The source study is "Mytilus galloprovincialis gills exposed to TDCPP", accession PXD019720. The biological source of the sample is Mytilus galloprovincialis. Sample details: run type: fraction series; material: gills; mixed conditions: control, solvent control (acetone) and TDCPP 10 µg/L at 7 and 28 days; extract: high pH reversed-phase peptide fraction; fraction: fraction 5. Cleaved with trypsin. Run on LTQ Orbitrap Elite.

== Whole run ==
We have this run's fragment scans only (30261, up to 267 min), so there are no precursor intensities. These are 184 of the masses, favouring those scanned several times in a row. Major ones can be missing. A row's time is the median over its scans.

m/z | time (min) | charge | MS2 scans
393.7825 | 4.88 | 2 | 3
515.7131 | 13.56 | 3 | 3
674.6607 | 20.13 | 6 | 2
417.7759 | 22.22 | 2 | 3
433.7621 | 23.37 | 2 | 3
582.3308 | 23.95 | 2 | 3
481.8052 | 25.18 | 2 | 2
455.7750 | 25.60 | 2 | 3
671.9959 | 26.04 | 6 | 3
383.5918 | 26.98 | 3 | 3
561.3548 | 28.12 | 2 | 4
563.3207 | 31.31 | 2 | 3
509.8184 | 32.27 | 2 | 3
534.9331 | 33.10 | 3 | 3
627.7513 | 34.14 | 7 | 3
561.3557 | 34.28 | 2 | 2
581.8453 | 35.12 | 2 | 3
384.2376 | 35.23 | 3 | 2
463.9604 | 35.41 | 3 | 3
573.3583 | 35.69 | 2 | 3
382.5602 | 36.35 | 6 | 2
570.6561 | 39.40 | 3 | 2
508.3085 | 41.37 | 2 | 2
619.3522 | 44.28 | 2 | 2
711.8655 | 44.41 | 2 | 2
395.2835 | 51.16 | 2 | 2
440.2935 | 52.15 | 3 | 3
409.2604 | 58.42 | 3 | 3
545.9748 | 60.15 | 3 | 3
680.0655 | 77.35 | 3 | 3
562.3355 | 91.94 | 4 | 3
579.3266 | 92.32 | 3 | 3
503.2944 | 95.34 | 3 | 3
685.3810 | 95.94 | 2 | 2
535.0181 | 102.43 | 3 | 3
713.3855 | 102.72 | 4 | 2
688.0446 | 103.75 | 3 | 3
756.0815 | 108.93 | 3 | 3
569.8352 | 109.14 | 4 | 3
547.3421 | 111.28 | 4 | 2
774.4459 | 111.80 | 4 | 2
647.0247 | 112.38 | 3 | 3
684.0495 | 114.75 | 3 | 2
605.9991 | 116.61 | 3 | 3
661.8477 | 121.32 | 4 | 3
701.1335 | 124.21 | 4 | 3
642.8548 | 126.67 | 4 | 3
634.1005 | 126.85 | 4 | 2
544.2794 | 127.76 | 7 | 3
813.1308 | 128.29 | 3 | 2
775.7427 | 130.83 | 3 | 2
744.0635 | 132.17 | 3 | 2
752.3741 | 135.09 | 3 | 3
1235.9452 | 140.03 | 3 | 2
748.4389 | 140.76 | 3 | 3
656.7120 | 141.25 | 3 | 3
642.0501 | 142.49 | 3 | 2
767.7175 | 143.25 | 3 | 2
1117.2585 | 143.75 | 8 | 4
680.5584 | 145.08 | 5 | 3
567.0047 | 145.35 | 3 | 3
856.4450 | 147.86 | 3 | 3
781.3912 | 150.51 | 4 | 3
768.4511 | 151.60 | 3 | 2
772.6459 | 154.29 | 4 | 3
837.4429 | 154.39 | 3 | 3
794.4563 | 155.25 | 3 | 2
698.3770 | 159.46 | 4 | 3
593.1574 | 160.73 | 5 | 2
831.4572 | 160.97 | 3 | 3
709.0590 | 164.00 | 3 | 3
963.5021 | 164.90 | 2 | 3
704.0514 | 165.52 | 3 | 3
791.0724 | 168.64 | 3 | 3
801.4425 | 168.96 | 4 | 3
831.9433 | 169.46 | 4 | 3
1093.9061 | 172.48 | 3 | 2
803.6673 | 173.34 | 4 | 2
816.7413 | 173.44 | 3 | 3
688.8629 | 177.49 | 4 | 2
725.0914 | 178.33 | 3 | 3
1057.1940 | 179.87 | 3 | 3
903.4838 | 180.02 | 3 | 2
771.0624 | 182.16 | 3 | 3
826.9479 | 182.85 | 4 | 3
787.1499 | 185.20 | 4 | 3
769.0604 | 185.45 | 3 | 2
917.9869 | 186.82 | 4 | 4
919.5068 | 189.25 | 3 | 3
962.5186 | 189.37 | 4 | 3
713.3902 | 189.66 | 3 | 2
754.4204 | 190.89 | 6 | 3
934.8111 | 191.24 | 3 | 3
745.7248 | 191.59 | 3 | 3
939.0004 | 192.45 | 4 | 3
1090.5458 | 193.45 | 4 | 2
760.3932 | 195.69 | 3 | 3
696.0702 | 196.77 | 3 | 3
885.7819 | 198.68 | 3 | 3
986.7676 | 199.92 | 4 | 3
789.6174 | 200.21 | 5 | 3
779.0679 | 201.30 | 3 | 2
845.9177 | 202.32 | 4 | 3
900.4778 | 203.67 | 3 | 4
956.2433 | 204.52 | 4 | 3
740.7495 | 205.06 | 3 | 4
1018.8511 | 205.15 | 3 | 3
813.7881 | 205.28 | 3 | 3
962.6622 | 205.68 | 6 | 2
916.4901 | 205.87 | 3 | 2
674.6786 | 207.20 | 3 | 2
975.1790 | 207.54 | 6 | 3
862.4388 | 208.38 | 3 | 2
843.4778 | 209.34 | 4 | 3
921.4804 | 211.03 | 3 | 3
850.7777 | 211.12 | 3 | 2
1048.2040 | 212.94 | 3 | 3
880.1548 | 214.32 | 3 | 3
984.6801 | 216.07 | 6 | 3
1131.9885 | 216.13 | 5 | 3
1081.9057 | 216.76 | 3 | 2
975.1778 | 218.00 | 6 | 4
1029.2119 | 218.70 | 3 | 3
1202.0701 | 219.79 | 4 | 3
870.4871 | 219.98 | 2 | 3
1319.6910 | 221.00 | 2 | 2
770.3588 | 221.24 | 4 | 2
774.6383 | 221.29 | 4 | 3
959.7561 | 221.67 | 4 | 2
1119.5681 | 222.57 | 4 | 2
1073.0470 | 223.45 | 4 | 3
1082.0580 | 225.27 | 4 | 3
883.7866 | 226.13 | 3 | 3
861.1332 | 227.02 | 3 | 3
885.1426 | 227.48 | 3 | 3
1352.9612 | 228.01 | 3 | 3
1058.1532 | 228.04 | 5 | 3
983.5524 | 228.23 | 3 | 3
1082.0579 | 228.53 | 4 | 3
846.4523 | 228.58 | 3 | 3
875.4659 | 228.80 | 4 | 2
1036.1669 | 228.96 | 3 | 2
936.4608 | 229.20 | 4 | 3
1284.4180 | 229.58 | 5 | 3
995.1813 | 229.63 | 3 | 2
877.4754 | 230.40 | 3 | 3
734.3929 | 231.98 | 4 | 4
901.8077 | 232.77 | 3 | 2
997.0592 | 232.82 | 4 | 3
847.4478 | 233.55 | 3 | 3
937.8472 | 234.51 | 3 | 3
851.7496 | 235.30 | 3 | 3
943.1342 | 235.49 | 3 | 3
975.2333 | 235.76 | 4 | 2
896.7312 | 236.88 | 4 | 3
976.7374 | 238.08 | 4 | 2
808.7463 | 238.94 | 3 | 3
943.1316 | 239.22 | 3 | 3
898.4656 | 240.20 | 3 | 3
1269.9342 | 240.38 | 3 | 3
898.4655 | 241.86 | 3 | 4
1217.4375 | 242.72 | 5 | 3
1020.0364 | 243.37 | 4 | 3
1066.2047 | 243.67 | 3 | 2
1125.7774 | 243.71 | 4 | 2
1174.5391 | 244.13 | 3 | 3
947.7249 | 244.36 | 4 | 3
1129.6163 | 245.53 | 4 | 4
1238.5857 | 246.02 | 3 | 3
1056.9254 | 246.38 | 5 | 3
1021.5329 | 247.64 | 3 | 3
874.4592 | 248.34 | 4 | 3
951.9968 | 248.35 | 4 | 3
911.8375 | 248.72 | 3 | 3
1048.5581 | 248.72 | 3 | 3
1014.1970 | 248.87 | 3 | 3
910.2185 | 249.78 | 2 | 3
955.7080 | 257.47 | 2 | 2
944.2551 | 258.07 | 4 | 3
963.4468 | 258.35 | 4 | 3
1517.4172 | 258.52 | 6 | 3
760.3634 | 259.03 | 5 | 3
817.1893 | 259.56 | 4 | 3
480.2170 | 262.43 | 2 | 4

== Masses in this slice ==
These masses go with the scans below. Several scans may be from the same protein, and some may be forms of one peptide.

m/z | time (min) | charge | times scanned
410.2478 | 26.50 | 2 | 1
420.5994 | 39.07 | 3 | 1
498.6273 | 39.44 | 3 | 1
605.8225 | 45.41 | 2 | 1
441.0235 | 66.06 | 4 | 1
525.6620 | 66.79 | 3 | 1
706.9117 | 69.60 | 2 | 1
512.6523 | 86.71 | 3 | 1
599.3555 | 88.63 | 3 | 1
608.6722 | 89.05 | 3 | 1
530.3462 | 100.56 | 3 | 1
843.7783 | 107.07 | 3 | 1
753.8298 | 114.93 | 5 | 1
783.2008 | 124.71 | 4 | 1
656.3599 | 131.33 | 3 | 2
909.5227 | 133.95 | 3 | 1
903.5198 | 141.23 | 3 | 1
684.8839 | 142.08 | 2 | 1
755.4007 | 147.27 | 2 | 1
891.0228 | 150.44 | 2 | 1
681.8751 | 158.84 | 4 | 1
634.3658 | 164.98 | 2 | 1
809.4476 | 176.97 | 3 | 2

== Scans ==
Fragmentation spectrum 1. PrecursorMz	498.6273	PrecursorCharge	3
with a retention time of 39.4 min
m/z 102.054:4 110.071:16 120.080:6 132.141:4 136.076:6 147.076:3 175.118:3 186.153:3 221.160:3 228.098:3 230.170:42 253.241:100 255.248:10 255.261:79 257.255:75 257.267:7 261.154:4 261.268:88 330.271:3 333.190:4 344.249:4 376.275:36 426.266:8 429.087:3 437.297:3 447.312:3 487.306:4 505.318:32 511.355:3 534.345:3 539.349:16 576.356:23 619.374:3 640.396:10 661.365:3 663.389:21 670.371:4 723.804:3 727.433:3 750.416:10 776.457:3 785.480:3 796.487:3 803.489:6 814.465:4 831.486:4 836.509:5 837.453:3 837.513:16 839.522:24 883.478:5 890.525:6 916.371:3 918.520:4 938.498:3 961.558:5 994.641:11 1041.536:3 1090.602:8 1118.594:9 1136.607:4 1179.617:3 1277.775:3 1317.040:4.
Fragment ions: 376.275 [y1 +K(tmt)] | 505.318 [y2 +E] | 576.356 [y3 +A] | 663.389 [y4 +S] | 750.416 [y5 +S] | 837.453 [y6 +S] | 938.498 [y7 +T] | 831.486 [b6] | 918.520 [b7 +S] | 1118.594 [b9 +AE] | 487.306 [y2-H2O] | 1090.602 [y9-H2O] | 426.266 [b2-NH3] | 539.349 [b3-NH3] | 640.396 [b4-NH3] | 727.433 [b5-NH3] | 814.465 [b6-NH3] | 803.489 [a6] | 890.525 [a7] | 102.054 [E immonium] | 230.170 [intact tag]
Call: (tmt)-RGLTSSSAEK(tmt)
Probability: 0.99

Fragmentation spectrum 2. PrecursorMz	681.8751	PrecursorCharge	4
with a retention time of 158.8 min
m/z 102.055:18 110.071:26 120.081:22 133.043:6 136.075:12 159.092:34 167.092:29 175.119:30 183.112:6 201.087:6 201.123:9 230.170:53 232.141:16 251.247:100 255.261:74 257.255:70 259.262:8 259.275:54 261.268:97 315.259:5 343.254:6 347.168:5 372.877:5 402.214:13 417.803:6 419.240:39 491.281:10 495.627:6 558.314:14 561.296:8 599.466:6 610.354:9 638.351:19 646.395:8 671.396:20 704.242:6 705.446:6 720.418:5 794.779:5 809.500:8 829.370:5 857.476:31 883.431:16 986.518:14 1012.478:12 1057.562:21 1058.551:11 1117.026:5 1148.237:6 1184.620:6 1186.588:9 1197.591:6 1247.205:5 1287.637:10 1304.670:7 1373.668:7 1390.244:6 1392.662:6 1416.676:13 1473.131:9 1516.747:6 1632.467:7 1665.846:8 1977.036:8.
Fragment ions: 175.119 [y1 +R] | 419.240 [y3 +PF] | 1304.670 [y10] | 343.254 [b1 +(tmt)-L] | 402.214 [y3-NH3] | 558.314 [y4-NH3] | 671.396 [y5-NH3] | 857.476 [y6-NH3] | 986.518 [y7-NH3] | 1057.562 [y8-NH3] | 1287.637 [y10-NH3] | 315.259 [a1] | 102.055 [E immonium] | 120.081 [F immonium] | 136.075 [Y immonium] | 159.092 [W immonium] | 230.170 [intact tag]
Call: (tmt)-LK(tmt)EYAEVETEAEWIRPFR
Probability: 0.90

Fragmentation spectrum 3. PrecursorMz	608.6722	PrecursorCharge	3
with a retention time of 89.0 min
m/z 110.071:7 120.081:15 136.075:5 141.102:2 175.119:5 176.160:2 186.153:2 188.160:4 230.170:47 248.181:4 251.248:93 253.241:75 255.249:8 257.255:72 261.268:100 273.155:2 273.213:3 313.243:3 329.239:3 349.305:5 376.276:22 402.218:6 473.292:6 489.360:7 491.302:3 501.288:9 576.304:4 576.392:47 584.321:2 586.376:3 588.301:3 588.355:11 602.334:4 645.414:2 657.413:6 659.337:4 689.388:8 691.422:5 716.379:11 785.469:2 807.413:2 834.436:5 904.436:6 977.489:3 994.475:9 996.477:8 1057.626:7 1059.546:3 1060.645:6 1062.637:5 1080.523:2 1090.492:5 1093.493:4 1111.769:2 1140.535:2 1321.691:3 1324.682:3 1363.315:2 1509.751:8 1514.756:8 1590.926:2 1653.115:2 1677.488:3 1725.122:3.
Fragment ions: 376.276 [y1 +K(tmt)] | 489.360 [y2 +L] | 576.392 [y3 +S] | 691.422 [y4 +N(deam)] | 402.218 [b2 +(tmt)-DG] | 501.288 [b3 +V] | 602.334 [b4 +T] | 716.379 [b5 +N] | 977.489 [b7 +FN] | 584.321 [b4-H2O] | 473.292 [a3] | 120.081 [F immonium] | 230.170 [intact tag]
Call: (tmt)-DGVTNFNRN(deam)SLK(tmt)
Probability: 0.90

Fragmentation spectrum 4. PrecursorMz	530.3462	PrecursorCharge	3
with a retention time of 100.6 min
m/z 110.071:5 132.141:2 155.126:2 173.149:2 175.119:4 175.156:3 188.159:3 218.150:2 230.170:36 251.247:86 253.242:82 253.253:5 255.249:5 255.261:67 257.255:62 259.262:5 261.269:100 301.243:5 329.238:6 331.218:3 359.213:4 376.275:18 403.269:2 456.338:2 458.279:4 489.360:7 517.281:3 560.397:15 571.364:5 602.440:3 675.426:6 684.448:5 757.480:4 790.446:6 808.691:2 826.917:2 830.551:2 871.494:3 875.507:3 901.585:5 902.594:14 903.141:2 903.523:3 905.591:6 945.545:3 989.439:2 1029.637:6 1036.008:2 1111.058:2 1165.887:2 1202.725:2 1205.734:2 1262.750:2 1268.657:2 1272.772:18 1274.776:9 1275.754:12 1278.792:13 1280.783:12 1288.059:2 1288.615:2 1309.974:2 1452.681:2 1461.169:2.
Fragment ions: 376.275 [y1 +K(tmt)] | 489.360 [y2 +L] | 560.397 [y3 +A] | 675.426 [y4 +D] | 790.446 [y5 +D] | 903.523 [y6 +I] | 329.238 [b1 +(tmt)-V] | 1029.637 [b5] | 301.243 [a1] | 230.170 [intact tag]
Call: (tmt)-VK(tmt)IDDALK(tmt)
Probability: 0.90

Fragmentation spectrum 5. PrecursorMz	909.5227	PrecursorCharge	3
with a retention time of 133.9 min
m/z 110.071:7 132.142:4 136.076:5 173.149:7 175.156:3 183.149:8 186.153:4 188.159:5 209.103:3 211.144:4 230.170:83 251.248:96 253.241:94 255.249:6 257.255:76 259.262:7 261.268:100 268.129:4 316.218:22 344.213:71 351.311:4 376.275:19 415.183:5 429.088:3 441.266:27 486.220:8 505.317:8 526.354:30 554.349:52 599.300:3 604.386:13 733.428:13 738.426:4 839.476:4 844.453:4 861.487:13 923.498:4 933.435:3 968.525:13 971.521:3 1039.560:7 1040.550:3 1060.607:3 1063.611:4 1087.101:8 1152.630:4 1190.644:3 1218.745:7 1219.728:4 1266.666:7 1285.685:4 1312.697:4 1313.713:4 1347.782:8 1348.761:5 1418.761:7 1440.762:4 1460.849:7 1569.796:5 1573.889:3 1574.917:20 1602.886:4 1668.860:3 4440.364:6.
Fragment ions: 376.275 [y1 +K(tmt)] | 505.317 [y2 +E] | 604.386 [y3 +V] | 733.428 [y4 +E] | 861.487 [y5 +Q] | 1218.745 [y6 +K(tmt)] | 1347.782 [y7 +E] | 1574.917 [y9 +NL] | 1087.101 [y15²⁺] | 344.213 [b1 +(tmt)-N] | 441.266 [b2 +P] | 554.349 [b3 +L] | 839.476 [b6 +PST] | 968.525 [b7 +E] | 1039.560 [b8 +A] | 844.453 [y5-NH3] | 316.218 [a1] | 526.354 [a3] | 415.183 [int PSTE] | 486.220 [int QEVE] | 599.300 [int PSTEAI] | 230.170 [intact tag]
Call: (tmt)-NPLPSTEAINLEK(tmt)QEVEK(tmt)
Probability: 0.99

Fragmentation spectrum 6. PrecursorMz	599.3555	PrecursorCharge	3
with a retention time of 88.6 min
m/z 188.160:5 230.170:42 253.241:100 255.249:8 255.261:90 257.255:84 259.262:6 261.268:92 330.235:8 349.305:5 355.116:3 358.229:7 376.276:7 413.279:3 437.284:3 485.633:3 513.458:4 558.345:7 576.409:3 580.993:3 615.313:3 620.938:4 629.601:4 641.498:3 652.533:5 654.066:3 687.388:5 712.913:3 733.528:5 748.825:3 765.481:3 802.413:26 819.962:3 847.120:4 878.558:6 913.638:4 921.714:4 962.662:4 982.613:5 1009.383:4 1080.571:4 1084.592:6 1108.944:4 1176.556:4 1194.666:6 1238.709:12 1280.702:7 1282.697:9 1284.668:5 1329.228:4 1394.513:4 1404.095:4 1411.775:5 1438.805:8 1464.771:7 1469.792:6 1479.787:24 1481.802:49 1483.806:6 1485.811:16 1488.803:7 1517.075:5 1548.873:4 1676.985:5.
Fragment ions: 376.276 [y1 +K(tmt)] | 733.528 [y2 +K(tmt)] | 1238.709 [y6] | 358.229 [b1 +(tmt)-Q] | 558.345 [b3 +SI] | 687.388 [b4 +E] | 802.413 [b5 +D] | 330.235 [a1] | 230.170 [intact tag]
Call: (tmt)-QSIEDFNK(tmt)K(tmt)
Probability: 0.90

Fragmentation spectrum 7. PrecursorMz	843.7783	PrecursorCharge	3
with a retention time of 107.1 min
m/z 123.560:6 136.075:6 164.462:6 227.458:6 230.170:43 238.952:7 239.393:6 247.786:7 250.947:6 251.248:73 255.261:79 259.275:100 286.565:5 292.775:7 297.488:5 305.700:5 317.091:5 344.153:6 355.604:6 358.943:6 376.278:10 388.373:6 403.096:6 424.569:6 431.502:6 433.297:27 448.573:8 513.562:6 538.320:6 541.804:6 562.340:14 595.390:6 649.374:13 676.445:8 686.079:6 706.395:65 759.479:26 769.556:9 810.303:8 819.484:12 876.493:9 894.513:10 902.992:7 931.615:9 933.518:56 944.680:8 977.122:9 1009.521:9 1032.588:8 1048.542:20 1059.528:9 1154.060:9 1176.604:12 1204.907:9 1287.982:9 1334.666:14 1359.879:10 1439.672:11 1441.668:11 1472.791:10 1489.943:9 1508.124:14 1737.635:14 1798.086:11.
Fragment ions: 376.278 [y1 +K(tmt)] | 433.297 [y2 +G] | 562.340 [y3 +E] | 649.374 [y4 +S] | 706.395 [y5 +G] | 819.484 [y6 +L] | 876.493 [y7 +G] | 933.518 [y8 +G] | 1048.542 [y9 +D] | 1176.604 [y10 +Q] | 1334.666 [y12 +GT] | 759.479 [b3 +(tmt)-GK(tmt)D] | 1032.588 [b5 +WS] | 136.075 [Y immonium] | 230.170 [intact tag]
Call: (tmt)-GK(tmt)DWSYGTQDGGLGSEGK(tmt)
Probability: 0.99

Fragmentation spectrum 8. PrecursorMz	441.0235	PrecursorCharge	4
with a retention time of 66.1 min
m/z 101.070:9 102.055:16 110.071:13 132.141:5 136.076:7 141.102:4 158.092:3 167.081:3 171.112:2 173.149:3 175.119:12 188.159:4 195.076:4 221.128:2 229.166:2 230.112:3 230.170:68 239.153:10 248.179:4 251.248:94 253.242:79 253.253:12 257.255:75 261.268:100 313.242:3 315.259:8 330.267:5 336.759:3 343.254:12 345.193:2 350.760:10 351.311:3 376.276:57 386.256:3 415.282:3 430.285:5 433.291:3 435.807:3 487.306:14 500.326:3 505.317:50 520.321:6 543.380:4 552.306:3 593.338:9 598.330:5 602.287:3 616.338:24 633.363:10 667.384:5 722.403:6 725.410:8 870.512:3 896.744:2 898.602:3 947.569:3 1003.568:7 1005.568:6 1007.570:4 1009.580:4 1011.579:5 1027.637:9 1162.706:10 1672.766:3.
Fragment ions: 376.276 [y1 +K(tmt)] | 505.317 [y2 +E] | 343.254 [b1 +(tmt)-L] | 350.760 [b2²⁺ +K(tmt)] | 898.602 [b4 +PT] | 487.306 [y2-H2O] | 315.259 [a1] | 101.070 [Q immonium] | 102.055 [E immonium] | 230.170 [intact tag]
Call: (tmt)-LK(tmt)PTETQEK(tmt)
Probability: 0.99

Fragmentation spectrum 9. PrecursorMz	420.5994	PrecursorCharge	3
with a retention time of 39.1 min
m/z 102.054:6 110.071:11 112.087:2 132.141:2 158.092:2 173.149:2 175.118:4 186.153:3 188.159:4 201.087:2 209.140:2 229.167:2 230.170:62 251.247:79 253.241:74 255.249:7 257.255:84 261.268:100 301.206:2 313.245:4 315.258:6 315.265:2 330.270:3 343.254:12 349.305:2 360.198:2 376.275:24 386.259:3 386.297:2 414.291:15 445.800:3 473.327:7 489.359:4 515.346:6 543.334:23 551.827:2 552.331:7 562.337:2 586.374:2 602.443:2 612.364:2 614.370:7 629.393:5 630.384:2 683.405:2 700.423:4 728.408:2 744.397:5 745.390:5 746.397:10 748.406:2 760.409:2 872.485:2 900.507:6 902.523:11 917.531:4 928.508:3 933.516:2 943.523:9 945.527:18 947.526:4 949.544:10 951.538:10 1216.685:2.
Fragment ions: 376.275 [y1 +K(tmt)] | 917.531 [y6] | 343.254 [b1 +(tmt)-L] | 414.291 [b2 +A] | 543.334 [b3 +E] | 728.408 [b5 +QG] | 700.423 [y4-NH3] | 900.507 [y6-NH3] | 315.258 [a1] | 386.297 [a2] | 102.054 [E immonium] | 112.087 [R-NH3 immonium] | 230.170 [intact tag]
Call: (tmt)-LAEQGRK(tmt)
Probability: 0.65

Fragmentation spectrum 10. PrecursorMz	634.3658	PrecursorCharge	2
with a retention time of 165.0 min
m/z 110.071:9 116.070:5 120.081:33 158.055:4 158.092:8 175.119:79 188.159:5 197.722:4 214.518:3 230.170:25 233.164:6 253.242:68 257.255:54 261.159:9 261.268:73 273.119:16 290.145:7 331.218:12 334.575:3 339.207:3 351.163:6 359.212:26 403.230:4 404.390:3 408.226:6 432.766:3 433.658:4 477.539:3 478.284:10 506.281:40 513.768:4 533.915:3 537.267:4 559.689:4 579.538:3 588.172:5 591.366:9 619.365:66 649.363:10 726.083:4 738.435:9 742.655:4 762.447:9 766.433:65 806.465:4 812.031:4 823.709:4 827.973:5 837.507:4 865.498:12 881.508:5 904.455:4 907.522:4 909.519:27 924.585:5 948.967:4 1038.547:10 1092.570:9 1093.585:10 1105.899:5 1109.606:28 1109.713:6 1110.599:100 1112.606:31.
Fragment ions: 175.119 [y1 +R] | 290.145 [y2 +D] | 403.230 [y3 +I] | 649.363 [y5 +FV] | 762.447 [y6 +I] | 909.519 [y7 +F] | 359.212 [b1 +(tmt)-E] | 506.281 [b2 +F] | 619.365 [b3 +I] | 766.433 [b4 +F] | 865.498 [b5 +V] | 158.092 [y1-NH3] | 273.119 [y2-NH3] | 331.218 [a1] | 478.284 [a2] | 591.366 [a3] | 738.435 [a4] | 837.507 [a5] | 233.164 [int FI-CO] | 261.159 [int FI] | 408.226 [int FIF] | 120.081 [F immonium] | 230.170 [intact tag]
Call: (tmt)-EFIFVIDR
Probability: 0.99

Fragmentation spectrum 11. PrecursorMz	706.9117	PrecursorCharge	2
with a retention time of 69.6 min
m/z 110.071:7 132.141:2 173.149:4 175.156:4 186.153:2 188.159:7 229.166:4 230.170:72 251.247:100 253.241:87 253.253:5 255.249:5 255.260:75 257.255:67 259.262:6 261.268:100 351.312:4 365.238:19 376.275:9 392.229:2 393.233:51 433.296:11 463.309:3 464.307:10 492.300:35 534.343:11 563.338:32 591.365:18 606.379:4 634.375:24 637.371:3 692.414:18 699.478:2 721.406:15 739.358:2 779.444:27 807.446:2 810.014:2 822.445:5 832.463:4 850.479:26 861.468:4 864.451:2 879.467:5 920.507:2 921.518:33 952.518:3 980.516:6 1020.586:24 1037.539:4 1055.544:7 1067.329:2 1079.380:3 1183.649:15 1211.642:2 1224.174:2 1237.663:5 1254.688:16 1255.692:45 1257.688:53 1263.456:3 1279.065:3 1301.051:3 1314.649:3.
Fragment ions: 376.275 [y1 +K(tmt)] | 433.296 [y2 +G] | 534.343 [y3 +T] | 591.365 [y4 +G] | 692.414 [y5 +T] | 779.444 [y6 +S] | 850.479 [y7 +A] | 921.518 [y8 +A] | 1020.586 [y9 +V] | 393.233 [b1 +(tmt)-Y] | 492.300 [b2 +V] | 563.338 [b3 +A] | 634.375 [b4 +A] | 721.406 [b5 +S] | 879.467 [b7 +TG] | 980.516 [b8 +T] | 1037.539 [b9 +G] | 832.463 [y7-H2O] | 861.468 [b7-H2O] | 365.238 [a1] | 464.307 [a2] | 606.379 [a4] | 230.170 [intact tag]
Call: (tmt)-YVAASTGTGK(tmt)
Probability: 0.99

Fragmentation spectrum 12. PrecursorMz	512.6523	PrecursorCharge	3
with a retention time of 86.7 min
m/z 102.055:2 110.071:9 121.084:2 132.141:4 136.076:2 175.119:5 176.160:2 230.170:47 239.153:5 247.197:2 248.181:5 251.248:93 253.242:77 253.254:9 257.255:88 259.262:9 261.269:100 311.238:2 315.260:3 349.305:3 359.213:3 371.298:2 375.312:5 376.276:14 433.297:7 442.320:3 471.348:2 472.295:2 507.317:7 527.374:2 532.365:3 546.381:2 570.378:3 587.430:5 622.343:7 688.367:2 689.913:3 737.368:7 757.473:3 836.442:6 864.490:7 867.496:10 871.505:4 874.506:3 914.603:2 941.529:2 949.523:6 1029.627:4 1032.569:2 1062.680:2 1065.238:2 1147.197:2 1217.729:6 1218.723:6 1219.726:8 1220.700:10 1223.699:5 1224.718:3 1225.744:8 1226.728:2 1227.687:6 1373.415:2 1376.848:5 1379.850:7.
Fragment ions: 376.276 [y1 +K(tmt)] | 507.317 [y2 +M] | 622.343 [y3 +D] | 737.368 [y4 +D] | 836.442 [y5 +V] | 949.523 [y6 +I] | 587.430 [b1 +(tmt)-K(tmt)] | 914.603 [b4 +IVD] | 1029.627 [b5 +D] | 230.170 [intact tag]
Call: (tmt)-K(tmt)IVDDMK(tmt)
Probability: 0.90

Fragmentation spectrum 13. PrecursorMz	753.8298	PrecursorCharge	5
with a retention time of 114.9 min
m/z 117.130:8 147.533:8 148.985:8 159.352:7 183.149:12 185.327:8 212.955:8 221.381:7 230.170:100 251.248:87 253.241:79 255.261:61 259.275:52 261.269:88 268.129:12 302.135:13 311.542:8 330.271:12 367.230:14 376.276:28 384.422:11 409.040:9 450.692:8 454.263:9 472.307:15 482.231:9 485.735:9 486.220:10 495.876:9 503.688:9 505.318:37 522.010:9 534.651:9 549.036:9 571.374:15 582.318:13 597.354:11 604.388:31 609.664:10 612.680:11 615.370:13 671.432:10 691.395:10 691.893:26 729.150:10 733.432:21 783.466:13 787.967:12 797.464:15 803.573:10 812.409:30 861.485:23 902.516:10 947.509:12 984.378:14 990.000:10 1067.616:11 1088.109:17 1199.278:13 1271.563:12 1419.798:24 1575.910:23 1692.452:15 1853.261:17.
Relative to scan 5, this peptide measures about 1038.57 Da heavier. Recurring here: scan 5's y1, y2, y3, y4 and y5.
Fragment ions: 376.276 [y1 +K(tmt)] | 505.318 [y2 +E] | 604.388 [y3 +V] | 733.432 [y4 +E] | 861.485 [y5 +Q] | 787.967 [y9²⁺] | 367.230 [b1 +(tmt)-H] | 454.263 [b2 +S] | 582.318 [b3 +Q] | 812.409 [b5 +TE] | 691.893 [b8²⁺ +VK(tmt)N] | 1575.910 [b10-NH3] | 302.135 [int TEA] | 486.220 [int QEVE] | 571.374 [int VK(tmt)N] | 597.354 [int EK(tmt)Q-H2O] | 615.370 [int EK(tmt)Q] | 230.170 [intact tag]
Call: (tmt)-HSQTEVK(tmt)NPLPSTEAINLEK(tmt)QEVEK(tmt)
Probability: 0.90

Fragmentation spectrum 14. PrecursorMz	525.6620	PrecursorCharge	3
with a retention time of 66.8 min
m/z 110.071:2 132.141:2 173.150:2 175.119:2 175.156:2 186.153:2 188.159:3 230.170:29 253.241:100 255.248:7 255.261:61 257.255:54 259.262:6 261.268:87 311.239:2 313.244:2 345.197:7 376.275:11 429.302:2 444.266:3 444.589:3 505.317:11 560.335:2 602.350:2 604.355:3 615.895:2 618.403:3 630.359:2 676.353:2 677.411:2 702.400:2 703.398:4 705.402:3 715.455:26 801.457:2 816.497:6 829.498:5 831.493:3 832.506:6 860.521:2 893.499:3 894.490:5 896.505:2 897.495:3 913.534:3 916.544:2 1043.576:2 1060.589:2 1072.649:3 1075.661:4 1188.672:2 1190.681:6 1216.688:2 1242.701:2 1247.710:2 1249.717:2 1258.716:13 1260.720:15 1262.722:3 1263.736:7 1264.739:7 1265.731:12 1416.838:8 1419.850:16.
Fragment ions: 376.275 [y1 +K(tmt)] | 505.317 [y2 +E] | 618.403 [y3 +I] | 715.455 [y4 +P] | 816.497 [y5 +T] | 615.895 [y7²⁺ +GK(tmt)] | 345.197 [b1 +(tmt)-D] | 860.521 [b4 +GK(tmt)T] | 230.170 [intact tag]
Call: (tmt)-DGK(tmt)TPIEK(tmt)
Probability: 0.90

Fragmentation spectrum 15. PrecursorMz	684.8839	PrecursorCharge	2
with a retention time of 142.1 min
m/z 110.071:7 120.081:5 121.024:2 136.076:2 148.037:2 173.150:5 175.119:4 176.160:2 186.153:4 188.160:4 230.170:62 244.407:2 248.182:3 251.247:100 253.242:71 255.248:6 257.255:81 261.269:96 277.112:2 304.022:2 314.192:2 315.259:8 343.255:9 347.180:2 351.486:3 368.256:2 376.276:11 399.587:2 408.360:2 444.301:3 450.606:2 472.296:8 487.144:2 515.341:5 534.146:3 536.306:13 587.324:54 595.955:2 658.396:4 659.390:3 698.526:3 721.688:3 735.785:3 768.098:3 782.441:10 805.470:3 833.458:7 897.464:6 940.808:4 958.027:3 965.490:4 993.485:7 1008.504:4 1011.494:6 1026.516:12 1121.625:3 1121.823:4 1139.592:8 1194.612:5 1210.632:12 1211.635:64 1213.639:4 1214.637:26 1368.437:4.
Fragment ions: 376.276 [y1 +K(tmt)] | 536.306 [y2 +C(cam)] | 782.441 [y4 +VF] | 897.464 [y5 +D] | 1026.516 [y6 +E] | 343.255 [b1 +(tmt)-L] | 472.296 [b2 +E] | 587.324 [b3 +D] | 833.458 [b5 +VF] | 993.485 [b6 +C(cam)] | 1008.504 [y6-H2O] | 315.259 [a1] | 444.301 [a2] | 805.470 [a5] | 965.490 [a6] | 120.081 [F immonium] | 230.170 [intact tag]
Call: (tmt)-LEDVFC(cam)K(tmt)
Probability: 0.95

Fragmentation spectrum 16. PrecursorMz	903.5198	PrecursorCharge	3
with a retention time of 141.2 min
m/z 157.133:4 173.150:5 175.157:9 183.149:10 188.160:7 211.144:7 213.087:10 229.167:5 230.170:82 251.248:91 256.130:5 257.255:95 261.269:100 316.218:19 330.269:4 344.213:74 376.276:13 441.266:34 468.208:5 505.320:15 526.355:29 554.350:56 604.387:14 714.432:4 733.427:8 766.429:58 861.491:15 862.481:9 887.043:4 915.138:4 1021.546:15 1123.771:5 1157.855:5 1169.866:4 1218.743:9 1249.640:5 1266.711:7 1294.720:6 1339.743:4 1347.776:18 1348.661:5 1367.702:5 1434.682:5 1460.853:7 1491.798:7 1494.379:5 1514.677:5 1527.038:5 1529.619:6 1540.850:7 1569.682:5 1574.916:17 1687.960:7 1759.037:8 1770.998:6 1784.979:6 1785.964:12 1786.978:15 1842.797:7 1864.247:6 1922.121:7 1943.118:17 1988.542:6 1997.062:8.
Fragment ions: 376.276 [y1 +K(tmt)] | 505.320 [y2 +E] | 604.387 [y3 +V] | 733.427 [y4 +E] | 861.491 [y5 +Q] | 1218.743 [y6 +K(tmt)] | 1347.776 [y7 +E] | 1574.916 [y9 +NL] | 1759.037 [y11 +AI] | 1943.118 [y13 +PS] | 344.213 [b1 +(tmt)-N] | 441.266 [b2 +P] | 554.350 [b3 +L] | 766.429 [b5 +PD] | 1021.546 [b8 +PSA] | 316.218 [a1] | 526.355 [a3] | 183.149 [int PL-CO] | 211.144 [int PL] | 213.087 [int PD] | 256.130 [int PSA] | 468.208 [int PDPSA] | 714.432 [int NLEK(tmt)] | 230.170 [intact tag]
Call: (tmt)-NPLPDPSAINLEK(tmt)QEVEK(tmt)
Probability: 0.99

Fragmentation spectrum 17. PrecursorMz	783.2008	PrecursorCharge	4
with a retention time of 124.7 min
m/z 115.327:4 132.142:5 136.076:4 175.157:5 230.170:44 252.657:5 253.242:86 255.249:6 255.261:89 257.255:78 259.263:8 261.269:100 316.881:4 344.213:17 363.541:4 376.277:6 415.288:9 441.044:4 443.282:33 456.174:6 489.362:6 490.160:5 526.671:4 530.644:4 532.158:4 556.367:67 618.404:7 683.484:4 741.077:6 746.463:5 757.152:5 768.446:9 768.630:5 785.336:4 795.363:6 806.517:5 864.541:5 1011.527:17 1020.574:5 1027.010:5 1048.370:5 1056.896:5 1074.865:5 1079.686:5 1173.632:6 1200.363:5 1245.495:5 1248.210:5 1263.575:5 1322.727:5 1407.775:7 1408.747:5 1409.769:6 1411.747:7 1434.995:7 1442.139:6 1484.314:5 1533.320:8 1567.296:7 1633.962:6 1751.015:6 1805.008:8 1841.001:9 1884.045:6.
Fragment ions: 376.277 [y1 +K(tmt)] | 489.362 [y2 +L] | 618.404 [y3 +E] | 746.463 [y4 +Q] | 344.213 [b1 +(tmt)-N] | 443.282 [b2 +V] | 556.367 [b3 +L] | 768.446 [b5 +PD] | 1011.527 [b7 +QD] | 415.288 [a2] | 456.174 [int PDQD] | 230.170 [intact tag]
Call: (tmt)-NVLPDQDTLDAEK(tmt)K(tmt)EQELK(tmt)
Probability: 0.99

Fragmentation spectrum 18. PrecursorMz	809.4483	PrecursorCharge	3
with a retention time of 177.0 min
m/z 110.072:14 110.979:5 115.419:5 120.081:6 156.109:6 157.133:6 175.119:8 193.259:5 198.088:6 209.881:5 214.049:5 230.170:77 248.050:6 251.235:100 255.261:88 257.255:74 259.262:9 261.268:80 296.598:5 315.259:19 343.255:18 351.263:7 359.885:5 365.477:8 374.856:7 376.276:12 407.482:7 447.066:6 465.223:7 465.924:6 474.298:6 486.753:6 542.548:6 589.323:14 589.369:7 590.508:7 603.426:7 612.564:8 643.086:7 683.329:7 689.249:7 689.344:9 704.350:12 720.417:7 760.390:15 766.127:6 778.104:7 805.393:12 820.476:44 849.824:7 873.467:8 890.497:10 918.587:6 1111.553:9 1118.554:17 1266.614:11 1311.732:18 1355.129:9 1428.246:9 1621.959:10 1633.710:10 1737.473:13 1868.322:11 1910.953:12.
Fragment ions: 376.276 [y1 +K(tmt)] | 820.476 [y5] | 589.369 [y6²⁺ +K(tmt)] | 1621.959 [y10] | 343.255 [b1 +(tmt)-I] | 474.298 [b2 +M] | 589.323 [b3 +D] | 704.350 [b4 +D] | 805.393 [b5 +T] | 1118.554 [b8 +LEA] | 315.259 [a1] | 120.081 [F immonium] | 230.170 [intact tag]
Call: (tmt)-IMDDTLEAMK(tmt)PFAEK(tmt)
Probability: 0.99

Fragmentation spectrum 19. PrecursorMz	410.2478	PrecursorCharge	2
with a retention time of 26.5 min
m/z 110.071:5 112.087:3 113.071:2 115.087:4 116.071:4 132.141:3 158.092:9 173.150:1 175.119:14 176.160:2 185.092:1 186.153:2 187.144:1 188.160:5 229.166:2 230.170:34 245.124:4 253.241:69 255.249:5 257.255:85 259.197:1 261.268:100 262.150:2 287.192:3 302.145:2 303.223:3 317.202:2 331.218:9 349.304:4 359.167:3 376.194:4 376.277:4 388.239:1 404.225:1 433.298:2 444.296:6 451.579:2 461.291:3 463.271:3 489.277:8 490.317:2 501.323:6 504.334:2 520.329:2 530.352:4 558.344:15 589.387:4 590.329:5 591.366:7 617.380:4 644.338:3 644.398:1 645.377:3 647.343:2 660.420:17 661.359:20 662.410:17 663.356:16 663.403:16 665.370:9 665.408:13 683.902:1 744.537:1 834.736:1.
Fragment ions: -
Call: unassigned

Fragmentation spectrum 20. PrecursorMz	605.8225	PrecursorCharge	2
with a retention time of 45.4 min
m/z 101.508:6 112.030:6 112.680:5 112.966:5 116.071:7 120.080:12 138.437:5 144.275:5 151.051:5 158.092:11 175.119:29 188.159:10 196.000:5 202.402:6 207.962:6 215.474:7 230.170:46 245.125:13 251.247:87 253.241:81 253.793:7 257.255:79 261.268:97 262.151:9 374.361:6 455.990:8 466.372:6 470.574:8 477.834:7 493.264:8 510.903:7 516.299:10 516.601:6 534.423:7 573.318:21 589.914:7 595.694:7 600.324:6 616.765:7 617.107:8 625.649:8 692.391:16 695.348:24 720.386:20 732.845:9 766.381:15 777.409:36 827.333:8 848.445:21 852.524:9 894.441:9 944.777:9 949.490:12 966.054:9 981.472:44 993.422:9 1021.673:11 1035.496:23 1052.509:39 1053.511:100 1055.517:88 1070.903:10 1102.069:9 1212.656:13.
Fragment ions: 175.119 [y1 +R] | 262.151 [y2 +S] | 695.348 [y7] | 766.381 [y8 +A] | 894.441 [y9 +Q] | 516.299 [b3 +(tmt)-SQA] | 573.318 [b4 +G] | 720.386 [b5 +F] | 777.409 [b6 +G] | 848.445 [b7 +A] | 949.490 [b8 +T] | 158.092 [y1-NH3] | 245.125 [y2-NH3] | 692.391 [a5] | 120.080 [F immonium] | 230.170 [intact tag]
Call: (tmt)-SQAGFGATSR
Probability: 0.99

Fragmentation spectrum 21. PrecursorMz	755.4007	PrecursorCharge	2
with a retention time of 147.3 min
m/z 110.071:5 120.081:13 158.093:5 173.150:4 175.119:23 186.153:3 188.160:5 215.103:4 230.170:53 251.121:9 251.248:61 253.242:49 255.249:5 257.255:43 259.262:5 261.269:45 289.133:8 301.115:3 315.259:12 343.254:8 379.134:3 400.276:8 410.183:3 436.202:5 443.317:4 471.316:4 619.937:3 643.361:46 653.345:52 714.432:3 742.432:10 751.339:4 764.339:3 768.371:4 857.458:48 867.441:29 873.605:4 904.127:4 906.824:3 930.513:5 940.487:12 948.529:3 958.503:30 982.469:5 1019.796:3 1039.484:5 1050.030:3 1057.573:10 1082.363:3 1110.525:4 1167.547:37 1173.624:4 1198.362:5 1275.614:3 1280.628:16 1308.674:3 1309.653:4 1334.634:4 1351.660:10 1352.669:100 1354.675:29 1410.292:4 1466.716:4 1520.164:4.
Fragment ions: 175.119 [y1 +R] | 653.345 [y5] | 768.371 [y6 +D] | 867.441 [y7 +V] | 982.469 [y8 +D] | 1039.484 [y9 +G] | 1110.525 [y10 +A] | 1167.547 [y11 +G] | 343.254 [b1 +(tmt)-L] | 400.276 [b2 +G] | 471.316 [b3 +A] | 643.361 [b5 +GD] | 742.432 [b6 +V] | 857.458 [b7 +D] | 958.503 [b8 +T] | 1057.573 [b9 +V] | 158.093 [y1-NH3] | 289.133 [y2-NH3] | 436.202 [y3-NH3] | 751.339 [y6-NH3] | 940.487 [b8-H2O] | 315.259 [a1] | 443.317 [a3] | 714.432 [a6] | 930.513 [a8] | 215.103 [int DV] | 301.115 [int GAGD] | 120.081 [F immonium] | 230.170 [intact tag]
Call: (tmt)-LGAGDVDTVFMR
Probability: 0.99

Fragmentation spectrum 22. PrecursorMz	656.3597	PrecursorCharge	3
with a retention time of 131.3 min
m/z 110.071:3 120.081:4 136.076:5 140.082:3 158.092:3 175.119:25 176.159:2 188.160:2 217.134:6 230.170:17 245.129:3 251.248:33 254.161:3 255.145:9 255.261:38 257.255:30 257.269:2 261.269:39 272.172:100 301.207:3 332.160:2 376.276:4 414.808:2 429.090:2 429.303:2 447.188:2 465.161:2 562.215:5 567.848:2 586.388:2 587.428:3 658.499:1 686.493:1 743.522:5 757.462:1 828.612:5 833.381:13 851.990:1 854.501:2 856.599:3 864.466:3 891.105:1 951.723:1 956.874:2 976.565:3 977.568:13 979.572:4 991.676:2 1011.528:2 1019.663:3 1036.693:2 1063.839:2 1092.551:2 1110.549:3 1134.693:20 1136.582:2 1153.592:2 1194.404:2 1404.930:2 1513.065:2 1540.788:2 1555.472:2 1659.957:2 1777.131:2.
Fragment ions: 175.119 [y1 +R] | 272.172 [y2 +P] | 833.381 [y7] | 587.428 [b1 +(tmt)-K(tmt)] | 686.493 [b2 +V] | 743.522 [b3 +G] | 856.599 [b4 +I] | 1019.663 [b5 +Y] | 1134.693 [b6 +D] | 567.848 [b6²⁺] | 158.092 [y1-NH3] | 254.161 [y2-H2O] | 255.145 [y2-NH3] | 658.499 [a2] | 828.612 [a4] | 991.676 [a5] | 217.134 [int PF-CO] | 245.129 [int PF] | 332.160 [int PFS] | 447.188 [int DPFS] | 465.161 [int FSDD] | 562.215 [int PFSDD] | 120.081 [F immonium] | 136.076 [Y immonium] | 230.170 [intact tag]
Call: (tmt)-K(tmt)VGIYDPFSDDPR
Probability: 0.99

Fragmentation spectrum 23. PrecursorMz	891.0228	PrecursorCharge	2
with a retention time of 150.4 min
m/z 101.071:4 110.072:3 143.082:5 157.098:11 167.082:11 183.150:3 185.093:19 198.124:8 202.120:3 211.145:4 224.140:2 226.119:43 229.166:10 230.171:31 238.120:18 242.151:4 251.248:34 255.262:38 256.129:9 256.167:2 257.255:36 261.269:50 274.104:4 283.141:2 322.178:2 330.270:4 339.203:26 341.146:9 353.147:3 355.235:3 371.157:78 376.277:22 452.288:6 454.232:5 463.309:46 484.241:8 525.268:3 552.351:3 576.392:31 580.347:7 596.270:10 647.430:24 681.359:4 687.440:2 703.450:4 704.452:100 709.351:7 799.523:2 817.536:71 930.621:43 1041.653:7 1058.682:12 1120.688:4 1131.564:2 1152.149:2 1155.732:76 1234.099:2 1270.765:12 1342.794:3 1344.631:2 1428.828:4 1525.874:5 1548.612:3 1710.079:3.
Fragment ions: 376.277 [y1 +K(tmt)] | 463.309 [y2 +S] | 576.392 [y3 +I] | 647.430 [y4 +A] | 704.452 [y5 +G] | 817.536 [y6 +L] | 930.621 [y7 +L] | 1058.682 [y8 +Q] | 1155.732 [y9 +P] | 1270.765 [y10 +D] | 1428.828 [y12 +SA] | 1525.874 [y13 +P] | 143.082 [b2 +AA] | 256.167 [b3 +L] | 799.523 [y6-H2O] | 1041.653 [y8-NH3] | 157.098 [int PS-CO] | 167.082 [int PS-H2O] | 183.150 [int LP-CO] | 185.093 [int PS] | 198.124 [int PQ-CO] | 211.145 [int LP] | 226.119 [int PQ] | 238.120 [int PSA-H2O] | 242.151 [int QL] | 256.129 [int PSA] | 274.104 [int SAD] | 339.203 [int PQL] | 341.146 [int DPQ] | 355.235 [int QLL] | 371.157 [int PSAD] | 452.288 [int PQLL] | 454.232 [int DPQL] | 580.347 [int PQLLGA] | 596.270 [int PSADPQ] | 101.071 [Q immonium] | 230.171 [intact tag]
Call: AALPSADPQLLGAISK(tmt)
Probability: 0.99

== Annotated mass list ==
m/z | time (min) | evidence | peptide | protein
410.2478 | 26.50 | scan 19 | unassigned | -
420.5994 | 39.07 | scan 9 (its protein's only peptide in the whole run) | (tmt)-LAEQGRK(tmt) (uncertain) | Reverse transcriptase domain-containing protein (A0A8B6DQ31), if the peptide is right (rests on one peptide)
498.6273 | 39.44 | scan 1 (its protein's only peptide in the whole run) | (tmt)-RGLTSSSAEK(tmt) | Uncharacterized protein (A0A8B6GH04) (rests on one peptide)
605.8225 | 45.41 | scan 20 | (tmt)-SQAGFGATSR | Guanine nucleotide exchange factor VAV (A0A8B6GFJ4)
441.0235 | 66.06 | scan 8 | (tmt)-LK(tmt)PTETQEK(tmt) | Thymosin beta (A0A8B6DFA7)
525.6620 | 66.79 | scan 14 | (tmt)-DGK(tmt)TPIEK(tmt) | EF-hand domain-containing protein (A0A8B6H0P3)
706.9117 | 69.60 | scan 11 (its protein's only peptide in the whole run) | (tmt)-YVAASTGTGK(tmt) | GMP reductase (A0A8B6FFL5) (rests on one peptide)
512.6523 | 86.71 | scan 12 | (tmt)-K(tmt)IVDDMK(tmt) | Elongation factor 1-delta (A0A8B6E013)
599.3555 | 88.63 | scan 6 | (tmt)-QSIEDFNK(tmt)K(tmt) | Thymosin beta (A0A8B6DFA7)
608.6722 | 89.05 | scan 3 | (tmt)-DGVTNFNRN(deam)SLK(tmt) | Thymosin beta (A0A8B6DFA7)
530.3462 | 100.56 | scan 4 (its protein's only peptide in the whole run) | (tmt)-VK(tmt)IDDALK(tmt) | Prostaglandin reductase 1 (A0A8B6GK88) (rests on one peptide)
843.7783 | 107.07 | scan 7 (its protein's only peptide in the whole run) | (tmt)-GK(tmt)DWSYGTQDGGLGSEGK(tmt) | RING-type E3 ubiquitin transferase (A0A8B6ES16) (rests on one peptide)
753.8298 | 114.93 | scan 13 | (tmt)-HSQTEVK(tmt)NPLPSTEAINLEK(tmt)QEVEK(tmt) | Thymosin beta (A0A8B6DFA7)
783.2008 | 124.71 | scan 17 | (tmt)-NVLPDQDTLDAEK(tmt)K(tmt)EQELK(tmt) | Thymosin beta (A0A8B6DFA7)
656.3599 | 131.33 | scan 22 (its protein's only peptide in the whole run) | (tmt)-K(tmt)VGIYDPFSDDPR | Lethal(2) giant larvae protein (A0A8B6C4P6) (rests on one peptide)
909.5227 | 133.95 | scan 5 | (tmt)-NPLPSTEAINLEK(tmt)QEVEK(tmt) | Thymosin beta (A0A8B6DFA7)
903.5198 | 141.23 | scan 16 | (tmt)-NPLPDPSAINLEK(tmt)QEVEK(tmt) | a variant or close relative of Thymosin beta (A0A8B6DFA7)
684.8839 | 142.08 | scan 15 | (tmt)-LEDVFC(cam)K(tmt) | Guanine nucleotide exchange factor VAV (A0A8B6GFJ4)
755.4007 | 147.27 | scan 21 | (tmt)-LGAGDVDTVFMR | Lupus La protein (A0A8B6G660)
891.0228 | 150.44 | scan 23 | AALPSADPQLLGAISK(tmt) | Thymosin beta (A0A8B6DFA7)
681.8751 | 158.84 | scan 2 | (tmt)-LK(tmt)EYAEVETEAEWIRPFR | ABC-type glutathione-S-conjugate transporter (A0A8B6BQI9)
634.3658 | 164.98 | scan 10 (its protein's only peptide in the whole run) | (tmt)-EFIFVIDR | Uncharacterized protein (A0A8B6HCQ7) (rests on one peptide)
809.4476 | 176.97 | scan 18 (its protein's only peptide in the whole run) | (tmt)-IMDDTLEAMK(tmt)PFAEK(tmt) | cysteine--tRNA ligase (A0A8B6F3Y2) (rests on one peptide)

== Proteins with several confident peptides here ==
- Scans 3, 5, 6, 8, 13, 16, 17 and 23: 8 peptides of Thymosin beta (MGAL_10B004180, A0A8B6DFA7) or of its close relatives.
- Scans 15 and 20: 2 peptides of Guanine nucleotide exchange factor VAV (MGAL_10B020369, A0A8B6GFJ4). These scans cover residues 278-284 and 826-835 of its 899 residues.